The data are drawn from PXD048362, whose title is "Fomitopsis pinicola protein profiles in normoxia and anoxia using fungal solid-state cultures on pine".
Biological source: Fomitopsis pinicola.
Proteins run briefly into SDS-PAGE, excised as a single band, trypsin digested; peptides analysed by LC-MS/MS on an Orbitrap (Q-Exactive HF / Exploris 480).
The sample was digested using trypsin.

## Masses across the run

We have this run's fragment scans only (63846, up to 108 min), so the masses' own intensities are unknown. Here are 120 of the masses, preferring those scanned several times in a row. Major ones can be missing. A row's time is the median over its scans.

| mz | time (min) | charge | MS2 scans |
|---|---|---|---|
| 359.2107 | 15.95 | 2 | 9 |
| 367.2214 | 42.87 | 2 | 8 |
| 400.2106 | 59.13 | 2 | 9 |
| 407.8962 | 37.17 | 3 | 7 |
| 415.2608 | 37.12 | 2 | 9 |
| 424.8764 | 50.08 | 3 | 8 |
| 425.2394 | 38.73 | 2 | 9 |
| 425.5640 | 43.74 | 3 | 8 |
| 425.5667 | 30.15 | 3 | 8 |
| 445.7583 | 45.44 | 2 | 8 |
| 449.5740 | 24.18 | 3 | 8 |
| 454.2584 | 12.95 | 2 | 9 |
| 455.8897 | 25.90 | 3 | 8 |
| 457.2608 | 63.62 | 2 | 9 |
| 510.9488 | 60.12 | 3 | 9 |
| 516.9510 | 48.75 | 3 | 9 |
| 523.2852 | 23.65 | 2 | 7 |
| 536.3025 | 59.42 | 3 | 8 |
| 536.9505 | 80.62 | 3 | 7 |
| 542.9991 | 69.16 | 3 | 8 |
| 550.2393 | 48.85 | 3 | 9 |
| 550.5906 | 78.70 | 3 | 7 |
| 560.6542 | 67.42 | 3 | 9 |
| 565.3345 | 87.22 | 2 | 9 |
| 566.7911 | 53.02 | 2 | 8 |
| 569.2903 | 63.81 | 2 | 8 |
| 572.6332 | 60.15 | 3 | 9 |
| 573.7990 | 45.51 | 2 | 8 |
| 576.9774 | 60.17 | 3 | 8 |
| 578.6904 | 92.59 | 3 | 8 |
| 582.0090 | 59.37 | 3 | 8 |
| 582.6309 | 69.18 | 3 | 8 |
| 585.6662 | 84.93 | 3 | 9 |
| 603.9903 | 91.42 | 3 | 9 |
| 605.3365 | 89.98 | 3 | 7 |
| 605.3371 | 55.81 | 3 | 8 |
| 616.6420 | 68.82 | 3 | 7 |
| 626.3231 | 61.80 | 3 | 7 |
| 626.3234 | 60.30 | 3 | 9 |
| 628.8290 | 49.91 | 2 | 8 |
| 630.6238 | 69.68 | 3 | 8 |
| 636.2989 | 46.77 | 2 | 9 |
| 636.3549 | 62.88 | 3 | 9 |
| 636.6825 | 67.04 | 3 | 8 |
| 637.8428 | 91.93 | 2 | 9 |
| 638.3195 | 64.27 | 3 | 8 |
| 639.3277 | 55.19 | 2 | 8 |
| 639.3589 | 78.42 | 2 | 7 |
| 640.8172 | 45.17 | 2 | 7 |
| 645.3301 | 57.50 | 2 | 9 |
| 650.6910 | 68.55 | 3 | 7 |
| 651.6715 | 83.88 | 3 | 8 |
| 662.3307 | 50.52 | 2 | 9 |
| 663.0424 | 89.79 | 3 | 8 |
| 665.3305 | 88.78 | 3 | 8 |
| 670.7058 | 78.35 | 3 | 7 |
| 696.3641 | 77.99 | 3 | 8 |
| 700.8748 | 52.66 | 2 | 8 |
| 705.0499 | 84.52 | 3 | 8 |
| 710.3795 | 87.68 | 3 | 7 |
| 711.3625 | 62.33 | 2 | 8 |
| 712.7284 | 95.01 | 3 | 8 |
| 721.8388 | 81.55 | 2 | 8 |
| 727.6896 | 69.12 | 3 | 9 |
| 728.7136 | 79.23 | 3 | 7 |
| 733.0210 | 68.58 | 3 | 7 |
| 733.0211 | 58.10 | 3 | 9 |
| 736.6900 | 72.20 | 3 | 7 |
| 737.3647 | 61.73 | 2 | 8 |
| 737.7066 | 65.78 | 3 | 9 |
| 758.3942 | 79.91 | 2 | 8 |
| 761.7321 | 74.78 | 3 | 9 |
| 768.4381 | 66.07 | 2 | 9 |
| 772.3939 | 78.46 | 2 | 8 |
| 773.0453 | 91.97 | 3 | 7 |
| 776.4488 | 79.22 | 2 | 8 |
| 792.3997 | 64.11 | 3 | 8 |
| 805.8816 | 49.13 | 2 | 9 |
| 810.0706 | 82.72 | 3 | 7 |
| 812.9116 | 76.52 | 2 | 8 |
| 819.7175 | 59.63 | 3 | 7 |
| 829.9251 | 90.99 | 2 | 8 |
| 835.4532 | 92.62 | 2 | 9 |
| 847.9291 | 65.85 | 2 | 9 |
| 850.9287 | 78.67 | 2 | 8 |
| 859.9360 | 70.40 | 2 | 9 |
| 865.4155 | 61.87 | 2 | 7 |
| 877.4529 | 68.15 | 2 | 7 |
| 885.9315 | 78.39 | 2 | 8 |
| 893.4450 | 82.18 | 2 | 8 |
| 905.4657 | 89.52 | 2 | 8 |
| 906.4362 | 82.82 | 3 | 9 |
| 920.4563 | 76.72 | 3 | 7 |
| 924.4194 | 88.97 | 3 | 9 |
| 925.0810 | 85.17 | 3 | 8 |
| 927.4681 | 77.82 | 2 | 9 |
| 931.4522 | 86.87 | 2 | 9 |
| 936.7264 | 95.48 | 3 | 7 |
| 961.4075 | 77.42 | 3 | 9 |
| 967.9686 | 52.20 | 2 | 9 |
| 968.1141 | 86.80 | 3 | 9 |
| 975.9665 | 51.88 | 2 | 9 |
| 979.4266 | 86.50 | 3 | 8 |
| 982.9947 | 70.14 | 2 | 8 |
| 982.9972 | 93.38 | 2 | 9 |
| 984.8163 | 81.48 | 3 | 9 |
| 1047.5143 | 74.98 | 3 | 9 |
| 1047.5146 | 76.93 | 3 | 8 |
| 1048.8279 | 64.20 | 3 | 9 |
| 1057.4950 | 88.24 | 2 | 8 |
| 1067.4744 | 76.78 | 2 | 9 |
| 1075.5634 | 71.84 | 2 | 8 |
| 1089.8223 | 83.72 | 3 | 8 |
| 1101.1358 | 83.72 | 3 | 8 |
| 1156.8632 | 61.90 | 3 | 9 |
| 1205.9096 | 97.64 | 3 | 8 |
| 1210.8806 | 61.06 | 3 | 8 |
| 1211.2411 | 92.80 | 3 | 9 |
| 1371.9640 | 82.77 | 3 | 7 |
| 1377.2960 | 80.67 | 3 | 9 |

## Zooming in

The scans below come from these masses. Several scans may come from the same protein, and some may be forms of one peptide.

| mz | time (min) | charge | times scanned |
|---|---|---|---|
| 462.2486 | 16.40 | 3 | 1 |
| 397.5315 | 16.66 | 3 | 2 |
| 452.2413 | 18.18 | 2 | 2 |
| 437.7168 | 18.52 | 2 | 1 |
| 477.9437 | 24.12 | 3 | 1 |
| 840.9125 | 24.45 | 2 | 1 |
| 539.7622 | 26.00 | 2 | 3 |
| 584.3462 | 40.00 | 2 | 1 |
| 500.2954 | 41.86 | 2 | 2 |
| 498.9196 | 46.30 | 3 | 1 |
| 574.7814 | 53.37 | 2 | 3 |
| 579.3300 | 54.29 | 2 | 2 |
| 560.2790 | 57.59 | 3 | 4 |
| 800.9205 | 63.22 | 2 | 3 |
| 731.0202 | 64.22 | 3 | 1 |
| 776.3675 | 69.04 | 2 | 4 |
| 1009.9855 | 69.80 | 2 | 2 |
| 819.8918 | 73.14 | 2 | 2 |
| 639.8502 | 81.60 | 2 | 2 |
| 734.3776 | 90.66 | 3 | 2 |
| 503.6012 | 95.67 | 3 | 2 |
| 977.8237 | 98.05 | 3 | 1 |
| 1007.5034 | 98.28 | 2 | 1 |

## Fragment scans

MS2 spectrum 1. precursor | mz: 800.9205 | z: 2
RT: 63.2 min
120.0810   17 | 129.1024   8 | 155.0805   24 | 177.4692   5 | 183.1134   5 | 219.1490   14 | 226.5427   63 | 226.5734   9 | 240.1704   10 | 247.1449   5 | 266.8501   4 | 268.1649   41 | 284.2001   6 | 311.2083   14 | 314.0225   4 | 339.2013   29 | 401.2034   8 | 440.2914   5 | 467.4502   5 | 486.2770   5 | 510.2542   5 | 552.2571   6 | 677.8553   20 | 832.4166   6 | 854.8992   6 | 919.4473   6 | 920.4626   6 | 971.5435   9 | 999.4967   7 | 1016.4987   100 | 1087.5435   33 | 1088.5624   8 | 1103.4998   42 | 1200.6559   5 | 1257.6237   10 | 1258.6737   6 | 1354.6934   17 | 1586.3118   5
Candidates, best first:
  VFPGLAPSASLEEQR | probable
Protein: TATA-binding protein interacting (TIP20) domain-containing protein (FOMPIDRAFT_1061571, S8FI96, Fomitopsis schrenkii)
Matched peaks:
- 1016.4987: y9
- 268.1649: int(PGL)
- 1087.5435: y10
- 339.2013: int(PGLA)
- 677.8553: y13 2+
- 1354.6934: y13
- 120.0810: F immonium
- 219.1490: a2
- 1257.6237: y12
- 401.2034: int(ASLE)
- 919.4473: y8
- 832.4166: y7
- 247.1449: b2

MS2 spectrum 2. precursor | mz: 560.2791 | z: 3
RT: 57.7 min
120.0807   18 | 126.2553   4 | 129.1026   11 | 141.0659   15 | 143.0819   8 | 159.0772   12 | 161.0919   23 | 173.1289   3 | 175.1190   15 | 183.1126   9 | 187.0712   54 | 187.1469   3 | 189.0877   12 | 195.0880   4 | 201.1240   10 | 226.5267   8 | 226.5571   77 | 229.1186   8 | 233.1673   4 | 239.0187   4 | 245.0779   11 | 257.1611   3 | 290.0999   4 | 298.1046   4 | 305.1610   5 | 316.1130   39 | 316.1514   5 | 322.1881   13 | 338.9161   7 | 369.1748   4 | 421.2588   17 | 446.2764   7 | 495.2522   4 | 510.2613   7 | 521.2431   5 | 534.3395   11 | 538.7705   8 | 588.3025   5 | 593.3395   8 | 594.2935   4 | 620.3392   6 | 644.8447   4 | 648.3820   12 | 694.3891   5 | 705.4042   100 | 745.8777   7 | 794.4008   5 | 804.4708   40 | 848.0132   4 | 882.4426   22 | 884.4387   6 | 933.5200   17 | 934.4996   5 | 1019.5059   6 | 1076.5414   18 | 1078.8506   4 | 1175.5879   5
Candidates, best first:
  TSSDLVGHGMTFTIGR | secure
Protein: L-fuconate dehydratase (FOMPIDRAFT_1056027, S8DII5, Fomitopsis schrenkii)
Matched peaks:
- 161.0919: a2
- 882.4426: y8
- 120.0807: F immonium
- 1076.5414: y10
- 175.1190: y1
- 189.0877: b2
- 538.7705: y10 2+
- 593.3395: y5
- 745.8777: y14 2+
- 446.2764: y4
- 510.2613: y9 2+
- 1019.5059: y9
- 1175.5879: y11
- 316.1514: int(SDL)
- 694.3891: y6
- 588.3025: y11 2+
- 290.0999: int(SSD)
- 644.8447: y12 2+
Probably co-isolated: ADEVGNLVFR (2+), giving b2 187.0712, b3 316.1130, y2 322.1881, y3 421.2588, y4 534.3395, y5 648.3820, y6 705.4042, y7 804.4708, y8 933.5200

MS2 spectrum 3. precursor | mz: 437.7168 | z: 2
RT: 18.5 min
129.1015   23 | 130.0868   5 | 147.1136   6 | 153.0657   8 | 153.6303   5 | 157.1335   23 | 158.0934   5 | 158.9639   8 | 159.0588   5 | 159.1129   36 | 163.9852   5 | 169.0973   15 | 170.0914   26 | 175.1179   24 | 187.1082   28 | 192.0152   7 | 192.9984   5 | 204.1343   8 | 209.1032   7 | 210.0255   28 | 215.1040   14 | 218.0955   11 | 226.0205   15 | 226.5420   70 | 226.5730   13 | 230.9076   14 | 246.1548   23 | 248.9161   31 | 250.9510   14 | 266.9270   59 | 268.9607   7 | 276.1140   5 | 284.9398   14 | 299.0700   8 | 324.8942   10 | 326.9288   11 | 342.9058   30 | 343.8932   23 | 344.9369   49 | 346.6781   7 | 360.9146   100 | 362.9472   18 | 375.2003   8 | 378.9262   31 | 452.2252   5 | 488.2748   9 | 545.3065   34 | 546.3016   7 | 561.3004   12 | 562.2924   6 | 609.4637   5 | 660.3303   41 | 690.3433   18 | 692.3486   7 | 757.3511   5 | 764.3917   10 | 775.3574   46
Candidates, best first:
  VDDGLEAR | secure
Protein: TATA-binding protein interacting (TIP20) domain-containing protein (FOMPIDRAFT_1061571, S8FI96, Fomitopsis schrenkii)
Matched peaks:
- 775.3574: y7
- 660.3303: y6
- 545.3065: y5
- 187.1082: a2
- 175.1179: y1
- 246.1548: y2
- 215.1040: b2
- 488.2748: y4
- 375.2003: y3
- 757.3511: y7-H2O
- 158.0934: y1-NH3

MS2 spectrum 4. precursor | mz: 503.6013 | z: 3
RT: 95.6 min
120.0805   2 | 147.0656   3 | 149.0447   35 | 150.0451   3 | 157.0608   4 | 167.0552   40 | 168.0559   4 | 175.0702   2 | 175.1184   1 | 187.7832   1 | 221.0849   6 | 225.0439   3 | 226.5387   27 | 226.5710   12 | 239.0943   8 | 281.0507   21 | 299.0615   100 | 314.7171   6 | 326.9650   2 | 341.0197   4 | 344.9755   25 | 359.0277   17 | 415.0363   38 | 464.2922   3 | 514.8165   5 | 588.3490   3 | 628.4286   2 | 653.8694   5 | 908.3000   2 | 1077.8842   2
Candidates, best first:
  SDMFTALDALLRR | probable
Protein: TATA-binding protein interacting (TIP20) domain-containing protein (FOMPIDRAFT_1061571, S8FI96, Fomitopsis schrenkii)
Matched peaks:
- 314.7171: y5 2+
- 653.8694: y11 2+
- 514.8165: y9 2+
- 464.2922: y8 2+
- 588.3490: y10 2+
- 120.0805: F immonium
- 175.0702: a2
- 628.4286: y5
- 175.1184: y1

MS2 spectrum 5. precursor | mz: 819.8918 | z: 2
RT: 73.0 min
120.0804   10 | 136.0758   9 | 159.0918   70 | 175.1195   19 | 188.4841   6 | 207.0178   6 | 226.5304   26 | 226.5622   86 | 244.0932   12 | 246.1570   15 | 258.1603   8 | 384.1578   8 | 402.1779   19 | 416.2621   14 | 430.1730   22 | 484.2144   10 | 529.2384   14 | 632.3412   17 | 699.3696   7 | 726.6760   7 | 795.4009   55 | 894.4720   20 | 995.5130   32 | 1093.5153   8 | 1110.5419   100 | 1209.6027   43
Candidates, best first: no confident match

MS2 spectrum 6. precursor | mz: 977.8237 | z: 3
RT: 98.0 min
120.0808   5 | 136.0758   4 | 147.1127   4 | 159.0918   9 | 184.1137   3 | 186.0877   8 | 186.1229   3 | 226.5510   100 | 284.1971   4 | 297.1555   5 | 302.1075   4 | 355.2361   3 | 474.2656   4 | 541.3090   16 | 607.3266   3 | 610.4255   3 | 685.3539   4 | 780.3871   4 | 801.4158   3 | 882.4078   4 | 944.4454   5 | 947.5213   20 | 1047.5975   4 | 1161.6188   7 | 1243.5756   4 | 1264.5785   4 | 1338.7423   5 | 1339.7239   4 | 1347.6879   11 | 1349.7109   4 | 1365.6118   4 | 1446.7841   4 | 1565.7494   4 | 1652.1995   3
Candidates, best first:
  NAGPTGSVLM(ox)IDANQVWDVPQAIEYVK | probable
Protein: L-fuconate dehydratase (FOMPIDRAFT_1056027, S8DII5, Fomitopsis schrenkii)
Matched peaks:
- 947.5213: y8
- 1347.6879: y11
- 159.0918: W immonium
- 186.0877: b2
- 1161.6188: y10
- 944.4454: b10
- 297.1555: int(PQA)
- 136.0758: Y immonium
- 780.3871: b9-NH3
- 1446.7841: y12
- 147.1127: y1
- 474.2656: y8 2+

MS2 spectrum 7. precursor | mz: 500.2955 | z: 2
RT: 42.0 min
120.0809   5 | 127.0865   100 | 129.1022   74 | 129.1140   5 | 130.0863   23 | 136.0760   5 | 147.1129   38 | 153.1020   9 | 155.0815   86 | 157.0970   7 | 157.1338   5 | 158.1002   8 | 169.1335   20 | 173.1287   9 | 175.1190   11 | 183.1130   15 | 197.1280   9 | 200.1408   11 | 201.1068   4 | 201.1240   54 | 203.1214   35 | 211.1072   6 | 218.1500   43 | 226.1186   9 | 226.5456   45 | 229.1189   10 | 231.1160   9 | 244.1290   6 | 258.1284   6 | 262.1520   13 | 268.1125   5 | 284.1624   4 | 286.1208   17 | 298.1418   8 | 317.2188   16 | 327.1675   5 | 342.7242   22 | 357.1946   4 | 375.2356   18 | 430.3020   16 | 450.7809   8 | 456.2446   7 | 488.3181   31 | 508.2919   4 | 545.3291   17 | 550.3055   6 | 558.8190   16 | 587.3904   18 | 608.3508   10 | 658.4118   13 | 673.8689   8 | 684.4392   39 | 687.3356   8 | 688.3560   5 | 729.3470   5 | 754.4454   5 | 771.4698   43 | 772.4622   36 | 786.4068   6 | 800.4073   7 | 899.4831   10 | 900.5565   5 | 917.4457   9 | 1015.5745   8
Candidates, best first:
  EVSPVLISR | secure
Protein: TATA-binding protein interacting (TIP20) domain-containing protein (FOMPIDRAFT_1061571, S8FI96, Fomitopsis schrenkii)
Matched peaks:
- 201.1240: a2
- 771.4698: y7
- 684.4392: y6
- 488.3181: y4
- 342.7242: y6 2+
- 375.2356: y3
- 587.3904: y5
- 262.1520: y2
- 175.1190: y1
- 229.1189: b2
- 298.1418: b3-H2O
- 211.1072: b2-H2O
- 754.4454: y7-NH3
- 129.1140: R immonium
- 284.1624: int(VSP)
Probably co-isolated: GPMVTDKNLDIVAK (3+), giving y1 147.1129, b2 155.0815, y2 218.1500, b3 286.1208, y3 317.2188, y4 430.3020, y5 545.3291, y6 658.4118, y7 772.4622, y8 900.5565, y9 1015.5745

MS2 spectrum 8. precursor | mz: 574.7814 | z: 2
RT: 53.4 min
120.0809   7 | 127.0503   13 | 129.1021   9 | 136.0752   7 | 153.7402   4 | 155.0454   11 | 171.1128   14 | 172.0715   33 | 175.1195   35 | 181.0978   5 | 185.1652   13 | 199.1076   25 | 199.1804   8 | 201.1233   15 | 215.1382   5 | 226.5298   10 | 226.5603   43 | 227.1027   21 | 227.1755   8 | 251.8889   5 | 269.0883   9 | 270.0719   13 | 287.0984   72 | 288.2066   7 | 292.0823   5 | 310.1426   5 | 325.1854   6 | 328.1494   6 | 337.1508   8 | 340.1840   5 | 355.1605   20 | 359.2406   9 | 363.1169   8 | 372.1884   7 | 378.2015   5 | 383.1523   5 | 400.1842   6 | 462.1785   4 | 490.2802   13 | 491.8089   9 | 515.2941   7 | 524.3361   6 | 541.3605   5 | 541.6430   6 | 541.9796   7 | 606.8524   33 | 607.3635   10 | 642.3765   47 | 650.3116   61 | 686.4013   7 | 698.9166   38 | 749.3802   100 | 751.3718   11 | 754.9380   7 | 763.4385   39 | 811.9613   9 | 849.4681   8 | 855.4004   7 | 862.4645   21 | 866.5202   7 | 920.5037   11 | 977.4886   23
Candidates, best first:
  GNDIVC(cam)MAIR | secure
Protein: L-fuconate dehydratase (FOMPIDRAFT_1056027, S8DII5, Fomitopsis schrenkii)
Matched peaks:
- 749.3802: y6
- 287.0984: b3
- 650.3116: y5
- 175.1195: y1
- 172.0715: b2
- 977.4886: y8
- 862.4645: y7
- 270.0719: b3-NH3
- 490.2802: y4
- 155.0454: b2-NH3
- 359.2406: y3
- 269.0883: b3-H2O
- 363.1169: int(C(cam)MA)
- 372.1884: a4
- 288.2066: y2
- 400.1842: b4
- 383.1523: b4-NH3

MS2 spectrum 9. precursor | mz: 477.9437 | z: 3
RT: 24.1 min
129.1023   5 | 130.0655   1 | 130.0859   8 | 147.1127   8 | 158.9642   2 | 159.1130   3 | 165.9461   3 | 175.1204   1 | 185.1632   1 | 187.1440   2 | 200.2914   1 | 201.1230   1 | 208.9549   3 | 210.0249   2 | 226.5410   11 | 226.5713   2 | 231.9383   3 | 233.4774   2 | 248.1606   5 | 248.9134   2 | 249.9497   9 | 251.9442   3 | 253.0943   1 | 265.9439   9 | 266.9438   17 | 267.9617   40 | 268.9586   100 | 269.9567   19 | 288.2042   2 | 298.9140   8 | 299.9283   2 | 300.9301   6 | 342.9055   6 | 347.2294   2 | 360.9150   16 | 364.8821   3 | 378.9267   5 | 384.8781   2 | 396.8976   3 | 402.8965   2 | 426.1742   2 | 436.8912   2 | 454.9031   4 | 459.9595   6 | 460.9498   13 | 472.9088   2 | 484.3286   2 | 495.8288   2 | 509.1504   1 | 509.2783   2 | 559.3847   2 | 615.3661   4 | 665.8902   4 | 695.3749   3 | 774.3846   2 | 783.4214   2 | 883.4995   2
Candidates, best first:
  TTGRTEGAVLVVTK | probable
Protein: TATA-binding protein interacting (TIP20) domain-containing protein (FOMPIDRAFT_1061571, S8FI96, Fomitopsis schrenkii)
Matched peaks:
- 130.0859: y1-NH3
- 147.1127: y1
- 129.1023: y1-H2O
- 248.1606: y2
- 615.3661: y12 2+
- 665.8902: y13 2+
- 559.3847: y5
- 347.2294: y3
- 774.3846: b8

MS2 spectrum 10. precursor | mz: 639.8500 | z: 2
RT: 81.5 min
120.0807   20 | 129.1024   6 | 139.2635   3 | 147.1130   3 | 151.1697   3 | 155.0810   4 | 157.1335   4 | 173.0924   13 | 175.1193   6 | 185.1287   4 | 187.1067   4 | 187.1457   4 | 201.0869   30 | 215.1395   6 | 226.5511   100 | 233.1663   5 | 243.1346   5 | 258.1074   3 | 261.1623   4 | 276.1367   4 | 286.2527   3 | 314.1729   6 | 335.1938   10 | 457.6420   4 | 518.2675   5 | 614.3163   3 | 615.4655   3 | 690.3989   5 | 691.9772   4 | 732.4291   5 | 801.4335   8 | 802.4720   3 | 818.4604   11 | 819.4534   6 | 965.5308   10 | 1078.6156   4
Candidates, best first:
  AELFQELLSTK | secure
Protein: TATA-binding protein interacting (TIP20) domain-containing protein (FOMPIDRAFT_1061571, S8FI96, Fomitopsis schrenkii)
Matched peaks:
- 201.0869: b2
- 120.0807: F immonium
- 173.0924: a2
- 818.4604: y7
- 965.5308: y8
- 335.1938: y3
- 801.4335: y7-NH3
- 314.1729: b3
- 129.1024: y1-H2O
- 690.3989: y6
- 1078.6156: y9
- 147.1130: y1

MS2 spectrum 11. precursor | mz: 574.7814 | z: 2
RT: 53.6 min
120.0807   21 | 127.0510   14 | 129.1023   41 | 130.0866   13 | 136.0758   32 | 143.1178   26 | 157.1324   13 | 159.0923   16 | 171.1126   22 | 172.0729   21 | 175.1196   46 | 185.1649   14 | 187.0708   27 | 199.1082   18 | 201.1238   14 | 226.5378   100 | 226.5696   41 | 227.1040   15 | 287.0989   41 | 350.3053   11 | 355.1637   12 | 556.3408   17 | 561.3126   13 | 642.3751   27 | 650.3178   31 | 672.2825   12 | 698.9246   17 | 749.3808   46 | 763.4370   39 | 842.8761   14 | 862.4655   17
The same precursor as scan 8 and at about the same time. Shared peaks include scan 8's b2, b3, y1, y5, y6 and y7.
Candidates, best first:
  GNDIVC(cam)MAIR | secure
Protein: L-fuconate dehydratase (FOMPIDRAFT_1056027, S8DII5, Fomitopsis schrenkii)
Matched peaks:
- 749.3808: y6
- 175.1196: y1
- 287.0989: b3
- 650.3178: y5
- 172.0729: b2
- 862.4655: y7

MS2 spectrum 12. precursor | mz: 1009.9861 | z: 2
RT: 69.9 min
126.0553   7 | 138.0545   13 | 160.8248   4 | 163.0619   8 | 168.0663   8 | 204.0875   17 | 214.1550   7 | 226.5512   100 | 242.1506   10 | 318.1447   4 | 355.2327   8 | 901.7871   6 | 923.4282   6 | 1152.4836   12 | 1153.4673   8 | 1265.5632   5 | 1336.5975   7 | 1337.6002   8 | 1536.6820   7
Candidates, best first:
  QLLQAEAIDVC(cam)QIDSC(cam)R | probable
Protein: L-fuconate dehydratase (FOMPIDRAFT_1056027, S8DII5, Fomitopsis schrenkii)
Matched peaks:
- 1152.4836: y9
- 242.1506: b2
- 355.2327: b3
- 1337.6002: y11 13C
- 1536.6820: y13
- 1336.5975: y11
- 214.1550: a2
- 1265.5632: y10

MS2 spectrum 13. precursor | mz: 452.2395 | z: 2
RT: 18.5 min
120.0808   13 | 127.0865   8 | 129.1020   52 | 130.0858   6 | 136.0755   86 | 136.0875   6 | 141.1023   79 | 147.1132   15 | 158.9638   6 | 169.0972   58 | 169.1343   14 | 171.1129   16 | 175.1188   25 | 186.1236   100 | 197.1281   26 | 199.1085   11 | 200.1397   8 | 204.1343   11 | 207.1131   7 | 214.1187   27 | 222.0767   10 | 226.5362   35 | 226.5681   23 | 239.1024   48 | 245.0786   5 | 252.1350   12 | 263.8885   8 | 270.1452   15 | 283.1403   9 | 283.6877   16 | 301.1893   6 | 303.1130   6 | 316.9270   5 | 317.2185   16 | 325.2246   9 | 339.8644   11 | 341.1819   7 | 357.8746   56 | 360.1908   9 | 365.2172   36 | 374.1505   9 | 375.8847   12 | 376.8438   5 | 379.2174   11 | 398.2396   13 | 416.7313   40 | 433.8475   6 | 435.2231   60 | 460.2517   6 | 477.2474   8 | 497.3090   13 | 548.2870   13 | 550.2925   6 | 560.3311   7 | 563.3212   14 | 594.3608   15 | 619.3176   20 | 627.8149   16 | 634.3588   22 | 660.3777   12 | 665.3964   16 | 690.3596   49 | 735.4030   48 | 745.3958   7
Candidates, best first:
  NVAAAC(cam)LGK | uncertain
  NVAAAC(cam)IGK | uncertain
Protein: TATA-binding protein interacting (TIP20) domain-containing protein (FOMPIDRAFT_1061571, S8FI96, Fomitopsis schrenkii)
Matched peaks for the leading candidate:
- 186.1236: a2
- 129.1020: y1-H2O
- 690.3596: y7
- 214.1187: b2
- 619.3176: y6
- 317.2185: y3
- 147.1132: y1
- 548.2870: y5
- 204.1343: y2
- 477.2474: y4
- 130.0858: y1-NH3

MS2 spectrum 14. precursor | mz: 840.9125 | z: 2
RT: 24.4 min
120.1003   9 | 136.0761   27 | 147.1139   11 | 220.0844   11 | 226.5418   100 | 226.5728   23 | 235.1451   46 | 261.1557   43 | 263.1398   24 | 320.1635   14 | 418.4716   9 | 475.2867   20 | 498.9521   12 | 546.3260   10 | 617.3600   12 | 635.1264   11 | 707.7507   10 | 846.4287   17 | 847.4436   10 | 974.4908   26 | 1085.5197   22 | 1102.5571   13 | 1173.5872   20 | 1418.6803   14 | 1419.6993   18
Candidates, best first:
  VYGSTAQQNDAATIGGK | secure
Protein: TATA-binding protein interacting (TIP20) domain-containing protein (FOMPIDRAFT_1061571, S8FI96, Fomitopsis schrenkii)
Matched peaks:
- 235.1451: a2
- 261.1557: y3
- 136.0761: Y immonium
- 974.4908: y10
- 263.1398: b2
- 1085.5197: y11-NH3
- 475.2867: y5
- 1173.5872: y12
- 846.4287: y9
- 1418.6803: y15
- 320.1635: b3
- 1102.5571: y11
- 617.3600: y7
- 147.1139: y1
- 546.3260: y6

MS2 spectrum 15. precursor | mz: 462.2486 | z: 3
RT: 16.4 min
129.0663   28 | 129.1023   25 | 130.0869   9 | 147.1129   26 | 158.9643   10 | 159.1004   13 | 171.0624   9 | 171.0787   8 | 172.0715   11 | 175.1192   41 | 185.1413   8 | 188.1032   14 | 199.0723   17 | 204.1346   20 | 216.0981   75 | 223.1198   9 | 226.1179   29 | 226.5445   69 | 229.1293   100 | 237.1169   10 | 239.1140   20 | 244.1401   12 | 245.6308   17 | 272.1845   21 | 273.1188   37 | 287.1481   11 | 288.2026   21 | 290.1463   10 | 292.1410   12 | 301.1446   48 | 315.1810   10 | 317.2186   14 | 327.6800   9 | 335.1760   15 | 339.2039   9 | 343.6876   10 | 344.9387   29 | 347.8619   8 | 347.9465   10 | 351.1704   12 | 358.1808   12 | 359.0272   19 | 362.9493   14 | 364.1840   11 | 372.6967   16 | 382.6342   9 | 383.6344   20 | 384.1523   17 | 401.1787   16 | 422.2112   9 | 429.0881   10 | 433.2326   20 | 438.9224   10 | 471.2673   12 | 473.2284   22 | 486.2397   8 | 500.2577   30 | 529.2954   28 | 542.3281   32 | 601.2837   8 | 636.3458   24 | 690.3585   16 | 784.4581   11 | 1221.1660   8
Candidates, best first:
  HTPHQIEPQLGK | secure
Protein: TATA-binding protein interacting (TIP20) domain-containing protein (FOMPIDRAFT_1061571, S8FI96, Fomitopsis schrenkii)
Matched peaks:
- 301.1446: b5 2+
- 542.3281: y5
- 147.1129: y1
- 129.1023: y1-H2O
- 473.2284: b4
- 204.1346: y2
- 239.1140: b2
- 317.2186: y3
- 292.1410: b5-H2O 2+
- 784.4581: y7
- 237.1169: b4 2+
- 130.0869: y1-NH3
- 422.2112: b7 2+
- 339.2039: int(PQL)
- 327.6800: y6-NH3 2+
- 601.2837: b5

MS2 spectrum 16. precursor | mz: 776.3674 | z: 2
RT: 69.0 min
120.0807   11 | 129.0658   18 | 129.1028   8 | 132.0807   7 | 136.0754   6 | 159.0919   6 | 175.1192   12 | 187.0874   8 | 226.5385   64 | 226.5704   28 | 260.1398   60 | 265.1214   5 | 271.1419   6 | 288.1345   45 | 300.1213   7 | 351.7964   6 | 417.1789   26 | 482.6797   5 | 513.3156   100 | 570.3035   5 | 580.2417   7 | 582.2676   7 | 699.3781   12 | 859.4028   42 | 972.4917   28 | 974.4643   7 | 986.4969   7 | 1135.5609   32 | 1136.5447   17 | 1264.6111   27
Candidates, best first:
  TWEYLC(cam)ADPQLR | secure
Protein: L-fuconate dehydratase (FOMPIDRAFT_1056027, S8DII5, Fomitopsis schrenkii)
Matched peaks:
- 513.3156: y4
- 260.1398: a2
- 288.1345: b2
- 859.4028: y7
- 1135.5609: y9
- 972.4917: y8
- 1264.6111: y10
- 417.1789: b3
- 175.1192: y1
- 699.3781: y6
- 580.2417: b4
- 136.0754: Y immonium
- 159.0919: W immonium

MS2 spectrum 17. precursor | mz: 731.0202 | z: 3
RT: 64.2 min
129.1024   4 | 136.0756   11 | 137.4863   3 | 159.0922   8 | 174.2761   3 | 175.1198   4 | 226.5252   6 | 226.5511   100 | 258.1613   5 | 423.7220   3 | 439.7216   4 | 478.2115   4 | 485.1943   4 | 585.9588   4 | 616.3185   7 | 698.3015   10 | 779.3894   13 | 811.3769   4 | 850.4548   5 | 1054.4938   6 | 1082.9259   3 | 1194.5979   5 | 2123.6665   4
Candidates, best first:
  ARGYPAYVTSAGWLGYSDEK | probable
Protein: L-fuconate dehydratase (FOMPIDRAFT_1056027, S8DII5, Fomitopsis schrenkii)
Matched peaks:
- 779.3894: b7
- 136.0756: Y immonium
- 698.3015: y6
- 159.0922: W immonium
- 616.3185: b6
- 1054.4938: y9
- 1194.5979: b12
- 129.1024: y1-H2O
- 811.3769: y7
- 478.2115: y4
- 439.7216: b8 2+

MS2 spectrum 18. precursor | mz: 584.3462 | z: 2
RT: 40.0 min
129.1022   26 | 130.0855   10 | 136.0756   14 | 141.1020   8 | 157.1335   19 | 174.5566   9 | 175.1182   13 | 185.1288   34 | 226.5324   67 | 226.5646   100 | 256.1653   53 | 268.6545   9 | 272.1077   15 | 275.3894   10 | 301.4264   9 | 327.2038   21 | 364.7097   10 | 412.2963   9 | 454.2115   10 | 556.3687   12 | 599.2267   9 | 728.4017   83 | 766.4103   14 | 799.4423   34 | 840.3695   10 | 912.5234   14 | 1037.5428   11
Candidates, best first:
  LAALAPTAVANR | probable
Protein: TATA-binding protein interacting (TIP20) domain-containing protein (FOMPIDRAFT_1061571, S8FI96, Fomitopsis schrenkii)
Matched peaks:
- 728.4017: y7
- 256.1653: b3
- 799.4423: y8
- 185.1288: b2
- 327.2038: int(AALA)
- 157.1335: a2
- 912.5234: y9
- 175.1182: y1
- 364.7097: y7 2+

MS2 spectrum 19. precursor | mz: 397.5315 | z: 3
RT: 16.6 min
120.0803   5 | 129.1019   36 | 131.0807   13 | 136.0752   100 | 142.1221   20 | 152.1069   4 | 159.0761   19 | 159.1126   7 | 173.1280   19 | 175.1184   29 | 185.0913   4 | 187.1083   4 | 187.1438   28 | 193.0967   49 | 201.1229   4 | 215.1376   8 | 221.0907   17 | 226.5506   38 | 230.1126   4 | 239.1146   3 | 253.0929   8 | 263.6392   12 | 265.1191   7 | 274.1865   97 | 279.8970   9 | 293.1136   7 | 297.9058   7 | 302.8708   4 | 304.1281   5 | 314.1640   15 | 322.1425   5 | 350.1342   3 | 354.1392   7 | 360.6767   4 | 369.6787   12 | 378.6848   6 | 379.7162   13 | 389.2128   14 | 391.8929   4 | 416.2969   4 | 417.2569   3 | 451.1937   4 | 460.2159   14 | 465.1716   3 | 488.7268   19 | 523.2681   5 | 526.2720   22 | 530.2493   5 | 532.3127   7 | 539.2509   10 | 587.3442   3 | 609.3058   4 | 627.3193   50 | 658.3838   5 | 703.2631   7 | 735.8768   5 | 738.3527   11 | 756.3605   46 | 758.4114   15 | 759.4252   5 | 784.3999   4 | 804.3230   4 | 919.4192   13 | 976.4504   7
Candidates, best first:
  ITGYETHDVR | secure
Protein: L-fuconate dehydratase (FOMPIDRAFT_1056027, S8DII5, Fomitopsis schrenkii)
Matched peaks:
- 136.0752: Y immonium
- 274.1865: y2
- 627.3193: y5
- 193.0967: int(GY-CO)
- 756.3605: y6
- 175.1184: y1
- 187.1438: a2
- 526.2720: y4
- 159.0761: int(TG)
- 488.7268: y8 2+
- 221.0907: int(GY)
- 314.1640: y5 2+
- 389.2128: y3
- 460.2159: y7 2+
- 131.0807: int(TG-CO)
- 919.4192: y7
- 263.6392: y4 2+
- 369.6787: y6-H2O 2+
- 738.3527: y6-H2O
- 539.2509: y9 2+
- 253.0929: int(HD)
- 215.1376: b2
- 354.1392: int(THD)
- 293.1136: int(YE)
- 976.4504: y8
- 265.1191: int(YE-CO)
- 378.6848: y6 2+
- 530.2493: y9-H2O 2+
- 609.3058: y5-H2O
- 350.1342: int(GYE)
- 239.1146: int(TH)

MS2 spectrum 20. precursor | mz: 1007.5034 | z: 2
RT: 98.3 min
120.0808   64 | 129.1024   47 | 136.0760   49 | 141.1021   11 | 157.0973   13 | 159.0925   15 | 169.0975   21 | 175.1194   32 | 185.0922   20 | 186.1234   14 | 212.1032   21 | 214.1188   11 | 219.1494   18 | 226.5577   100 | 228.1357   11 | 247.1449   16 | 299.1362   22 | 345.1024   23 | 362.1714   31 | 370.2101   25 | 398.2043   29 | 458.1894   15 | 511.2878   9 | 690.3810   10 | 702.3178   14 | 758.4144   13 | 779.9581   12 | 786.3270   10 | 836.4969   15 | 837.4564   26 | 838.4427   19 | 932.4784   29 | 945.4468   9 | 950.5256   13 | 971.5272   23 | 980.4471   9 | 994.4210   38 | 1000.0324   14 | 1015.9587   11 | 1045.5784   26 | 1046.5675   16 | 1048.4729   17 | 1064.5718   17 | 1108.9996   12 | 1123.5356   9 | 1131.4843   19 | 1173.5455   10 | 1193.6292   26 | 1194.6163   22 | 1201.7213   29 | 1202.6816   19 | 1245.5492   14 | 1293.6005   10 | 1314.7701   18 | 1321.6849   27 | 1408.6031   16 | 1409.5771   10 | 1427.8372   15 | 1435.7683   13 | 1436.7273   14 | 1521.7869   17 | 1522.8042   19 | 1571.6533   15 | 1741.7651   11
Candidates, best first:
  FVDMSLQENIFSSVIER | secure
Protein: TATA-binding protein interacting (TIP20) domain-containing protein (FOMPIDRAFT_1061571, S8FI96, Fomitopsis schrenkii)
Matched peaks:
- 120.0808: F immonium
- 175.1194: y1
- 362.1714: b3
- 1321.6849: y11
- 837.4564: y7
- 1193.6292: y10
- 219.1494: a2
- 1521.7869: y13
- 1064.5718: y9
- 1046.5675: y9-H2O
- 247.1449: b2
- 950.5256: y8
- 690.3810: y6

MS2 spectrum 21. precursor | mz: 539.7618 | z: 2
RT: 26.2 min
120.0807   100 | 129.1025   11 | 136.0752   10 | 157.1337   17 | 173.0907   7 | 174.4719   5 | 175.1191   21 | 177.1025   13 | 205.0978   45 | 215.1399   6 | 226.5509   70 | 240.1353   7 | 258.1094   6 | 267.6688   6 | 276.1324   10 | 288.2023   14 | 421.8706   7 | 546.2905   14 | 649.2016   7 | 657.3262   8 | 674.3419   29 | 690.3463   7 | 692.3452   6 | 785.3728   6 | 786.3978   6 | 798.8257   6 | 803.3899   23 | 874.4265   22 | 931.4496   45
Candidates, best first:
  FGAEQEEIR | secure
Protein: TATA-binding protein interacting (TIP20) domain-containing protein (FOMPIDRAFT_1061571, S8FI96, Fomitopsis schrenkii)
Matched peaks:
- 120.0807: F immonium
- 931.4496: y8
- 205.0978: b2
- 674.3419: y5
- 803.3899: y6
- 874.4265: y7
- 175.1191: y1
- 546.2905: y4
- 288.2023: y2
- 177.1025: a2
- 276.1324: b3
- 657.3262: y5-NH3
- 785.3728: y6-H2O
- 258.1094: int(EQ)

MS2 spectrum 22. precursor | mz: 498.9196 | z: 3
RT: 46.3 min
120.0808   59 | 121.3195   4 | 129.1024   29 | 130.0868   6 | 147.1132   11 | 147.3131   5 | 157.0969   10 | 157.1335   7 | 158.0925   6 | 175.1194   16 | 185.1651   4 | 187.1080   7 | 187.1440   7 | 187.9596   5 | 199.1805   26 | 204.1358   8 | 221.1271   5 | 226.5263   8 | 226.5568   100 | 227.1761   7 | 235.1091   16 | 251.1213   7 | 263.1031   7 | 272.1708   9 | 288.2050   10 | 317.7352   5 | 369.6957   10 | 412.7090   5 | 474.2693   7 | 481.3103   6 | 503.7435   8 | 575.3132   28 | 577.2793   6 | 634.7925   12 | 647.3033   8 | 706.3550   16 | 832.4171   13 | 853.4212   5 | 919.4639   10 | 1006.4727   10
Candidates, best first:
  LIDFSSGKDDELR | secure
Protein: TATA-binding protein interacting (TIP20) domain-containing protein (FOMPIDRAFT_1061571, S8FI96, Fomitopsis schrenkii)
Matched peaks:
- 120.0808: F immonium
- 199.1805: a2
- 175.1194: y1
- 832.4171: y7
- 634.7925: y11 2+
- 288.2050: y2
- 1006.4727: y9
- 647.3033: y5
- 503.7435: y9 2+
- 227.1761: b2
- 158.0925: y1-NH3
- 577.2793: y10 2+

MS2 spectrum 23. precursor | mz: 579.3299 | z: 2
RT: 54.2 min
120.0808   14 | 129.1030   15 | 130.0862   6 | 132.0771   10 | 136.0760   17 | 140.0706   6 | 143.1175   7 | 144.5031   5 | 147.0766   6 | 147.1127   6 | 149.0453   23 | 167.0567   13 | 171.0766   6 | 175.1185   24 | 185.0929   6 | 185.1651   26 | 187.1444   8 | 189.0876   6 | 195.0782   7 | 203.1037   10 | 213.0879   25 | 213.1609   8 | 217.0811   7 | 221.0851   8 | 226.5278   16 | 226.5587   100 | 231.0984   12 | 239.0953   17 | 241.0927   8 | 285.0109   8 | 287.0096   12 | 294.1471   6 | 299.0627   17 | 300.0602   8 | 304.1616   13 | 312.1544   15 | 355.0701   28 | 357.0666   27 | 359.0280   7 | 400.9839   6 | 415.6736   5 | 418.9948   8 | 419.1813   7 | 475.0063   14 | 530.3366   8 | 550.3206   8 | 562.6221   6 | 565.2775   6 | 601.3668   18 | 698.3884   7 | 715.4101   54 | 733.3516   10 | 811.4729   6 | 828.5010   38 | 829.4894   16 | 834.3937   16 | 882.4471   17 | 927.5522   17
Candidates, best first:
  ETVINAELIR | secure
Protein: TATA-binding protein interacting (TIP20) domain-containing protein (FOMPIDRAFT_1061571, S8FI96, Fomitopsis schrenkii)
Matched peaks:
- 715.4101: y6
- 828.5010: y7
- 213.0879: b2-H2O
- 175.1185: y1
- 601.3668: y5
- 927.5522: y8
- 312.1544: b3-H2O
- 231.0984: b2
- 203.1037: a2
- 530.3366: y4
- 698.3884: y6-NH3
- 811.4729: y7-NH3

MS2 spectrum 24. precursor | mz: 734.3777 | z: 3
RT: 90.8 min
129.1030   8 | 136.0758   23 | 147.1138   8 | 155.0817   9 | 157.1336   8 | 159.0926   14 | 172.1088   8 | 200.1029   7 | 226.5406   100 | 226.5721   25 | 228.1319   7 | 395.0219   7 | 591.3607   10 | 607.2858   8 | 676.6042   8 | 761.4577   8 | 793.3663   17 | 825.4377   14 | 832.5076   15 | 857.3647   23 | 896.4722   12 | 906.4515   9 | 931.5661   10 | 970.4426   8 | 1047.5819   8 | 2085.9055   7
Candidates, best first:
  GVIHIALGAVDNALWDM(ox)YAR | probable
Protein: L-fuconate dehydratase (FOMPIDRAFT_1056027, S8DII5, Fomitopsis schrenkii)
Matched peaks:
- 857.3647: y6
- 136.0758: Y immonium
- 793.3663: y6-CH4SO
- 832.5076: b9
- 159.0926: W immonium
- 931.5661: b10
- 591.3607: b6
- 906.4515: y7-CH4SO
- 607.2858: y5-CH4SO
- 761.4577: b8
- 129.1030: a2
- 970.4426: y7
- 228.1319: int(GAV)

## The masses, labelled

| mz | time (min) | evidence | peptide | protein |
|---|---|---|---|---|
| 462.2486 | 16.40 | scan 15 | HTPHQIEPQLGK | TATA-binding protein interacting (TIP20) domain-containing protein (S8FI96) |
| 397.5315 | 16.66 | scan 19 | ITGYETHDVR | L-fuconate dehydratase (S8DII5) |
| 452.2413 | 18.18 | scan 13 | NVAAAC(cam)LGK (I or L uncertain) | TATA-binding protein interacting (TIP20) domain-containing protein (S8FI96) |
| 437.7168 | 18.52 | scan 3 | VDDGLEAR | TATA-binding protein interacting (TIP20) domain-containing protein (S8FI96) |
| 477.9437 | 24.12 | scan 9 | TTGRTEGAVLVVTK | TATA-binding protein interacting (TIP20) domain-containing protein (S8FI96) |
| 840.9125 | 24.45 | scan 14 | VYGSTAQQNDAATIGGK | TATA-binding protein interacting (TIP20) domain-containing protein (S8FI96) |
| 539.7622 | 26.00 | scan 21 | FGAEQEEIR | TATA-binding protein interacting (TIP20) domain-containing protein (S8FI96) |
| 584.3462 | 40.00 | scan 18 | LAALAPTAVANR | TATA-binding protein interacting (TIP20) domain-containing protein (S8FI96) |
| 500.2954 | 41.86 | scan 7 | EVSPVLISR | TATA-binding protein interacting (TIP20) domain-containing protein (S8FI96) |
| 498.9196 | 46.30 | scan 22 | LIDFSSGKDDELR | TATA-binding protein interacting (TIP20) domain-containing protein (S8FI96) |
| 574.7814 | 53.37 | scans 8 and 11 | GNDIVC(cam)MAIR | L-fuconate dehydratase (S8DII5) |
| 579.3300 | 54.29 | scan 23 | ETVINAELIR | TATA-binding protein interacting (TIP20) domain-containing protein (S8FI96) |
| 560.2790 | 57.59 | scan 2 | TSSDLVGHGMTFTIGR | L-fuconate dehydratase (S8DII5) |
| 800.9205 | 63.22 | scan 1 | VFPGLAPSASLEEQR | TATA-binding protein interacting (TIP20) domain-containing protein (S8FI96) |
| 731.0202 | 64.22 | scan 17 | ARGYPAYVTSAGWLGYSDEK | L-fuconate dehydratase (S8DII5) |
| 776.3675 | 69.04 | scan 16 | TWEYLC(cam)ADPQLR | L-fuconate dehydratase (S8DII5) |
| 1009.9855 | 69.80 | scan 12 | QLLQAEAIDVC(cam)QIDSC(cam)R | L-fuconate dehydratase (S8DII5) |
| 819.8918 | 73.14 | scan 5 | unassigned | - |
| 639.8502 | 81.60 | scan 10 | AELFQELLSTK | TATA-binding protein interacting (TIP20) domain-containing protein (S8FI96) |
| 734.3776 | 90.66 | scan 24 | GVIHIALGAVDNALWDM(ox)YAR | L-fuconate dehydratase (S8DII5) |
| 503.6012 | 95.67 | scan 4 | SDMFTALDALLRR | TATA-binding protein interacting (TIP20) domain-containing protein (S8FI96) |
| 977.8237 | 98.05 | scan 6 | NAGPTGSVLM(ox)IDANQVWDVPQAIEYVK | L-fuconate dehydratase (S8DII5) |
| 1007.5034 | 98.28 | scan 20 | FVDMSLQENIFSSVIER | TATA-binding protein interacting (TIP20) domain-containing protein (S8FI96) |

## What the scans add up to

- Scans 1, 3, 4, 7, 9, 10, 13, 14, 15, 18, 20, 21, 22 and 23: 14 peptides of TATA-binding protein interacting (TIP20) domain-containing protein (FOMPIDRAFT_1061571, S8FI96, Fomitopsis schrenkii). These scans cover residues 92-104, 209-234, 246-257, 373-381, 406-422, 628-641, 673-685, 849-874, 950-958, 1056-1065, 1076-1083 and 1132-1143 of its 1221 residues.
- Scans 2, 6, 8, 11, 12, 16, 17, 19 and 24: 8 peptides of L-fuconate dehydratase (FOMPIDRAFT_1056027, S8DII5, Fomitopsis schrenkii). These scans cover residues 5-14, 42-67, 88-99, 106-125, 181-200, 262-288 and 338-354 of its 468 residues.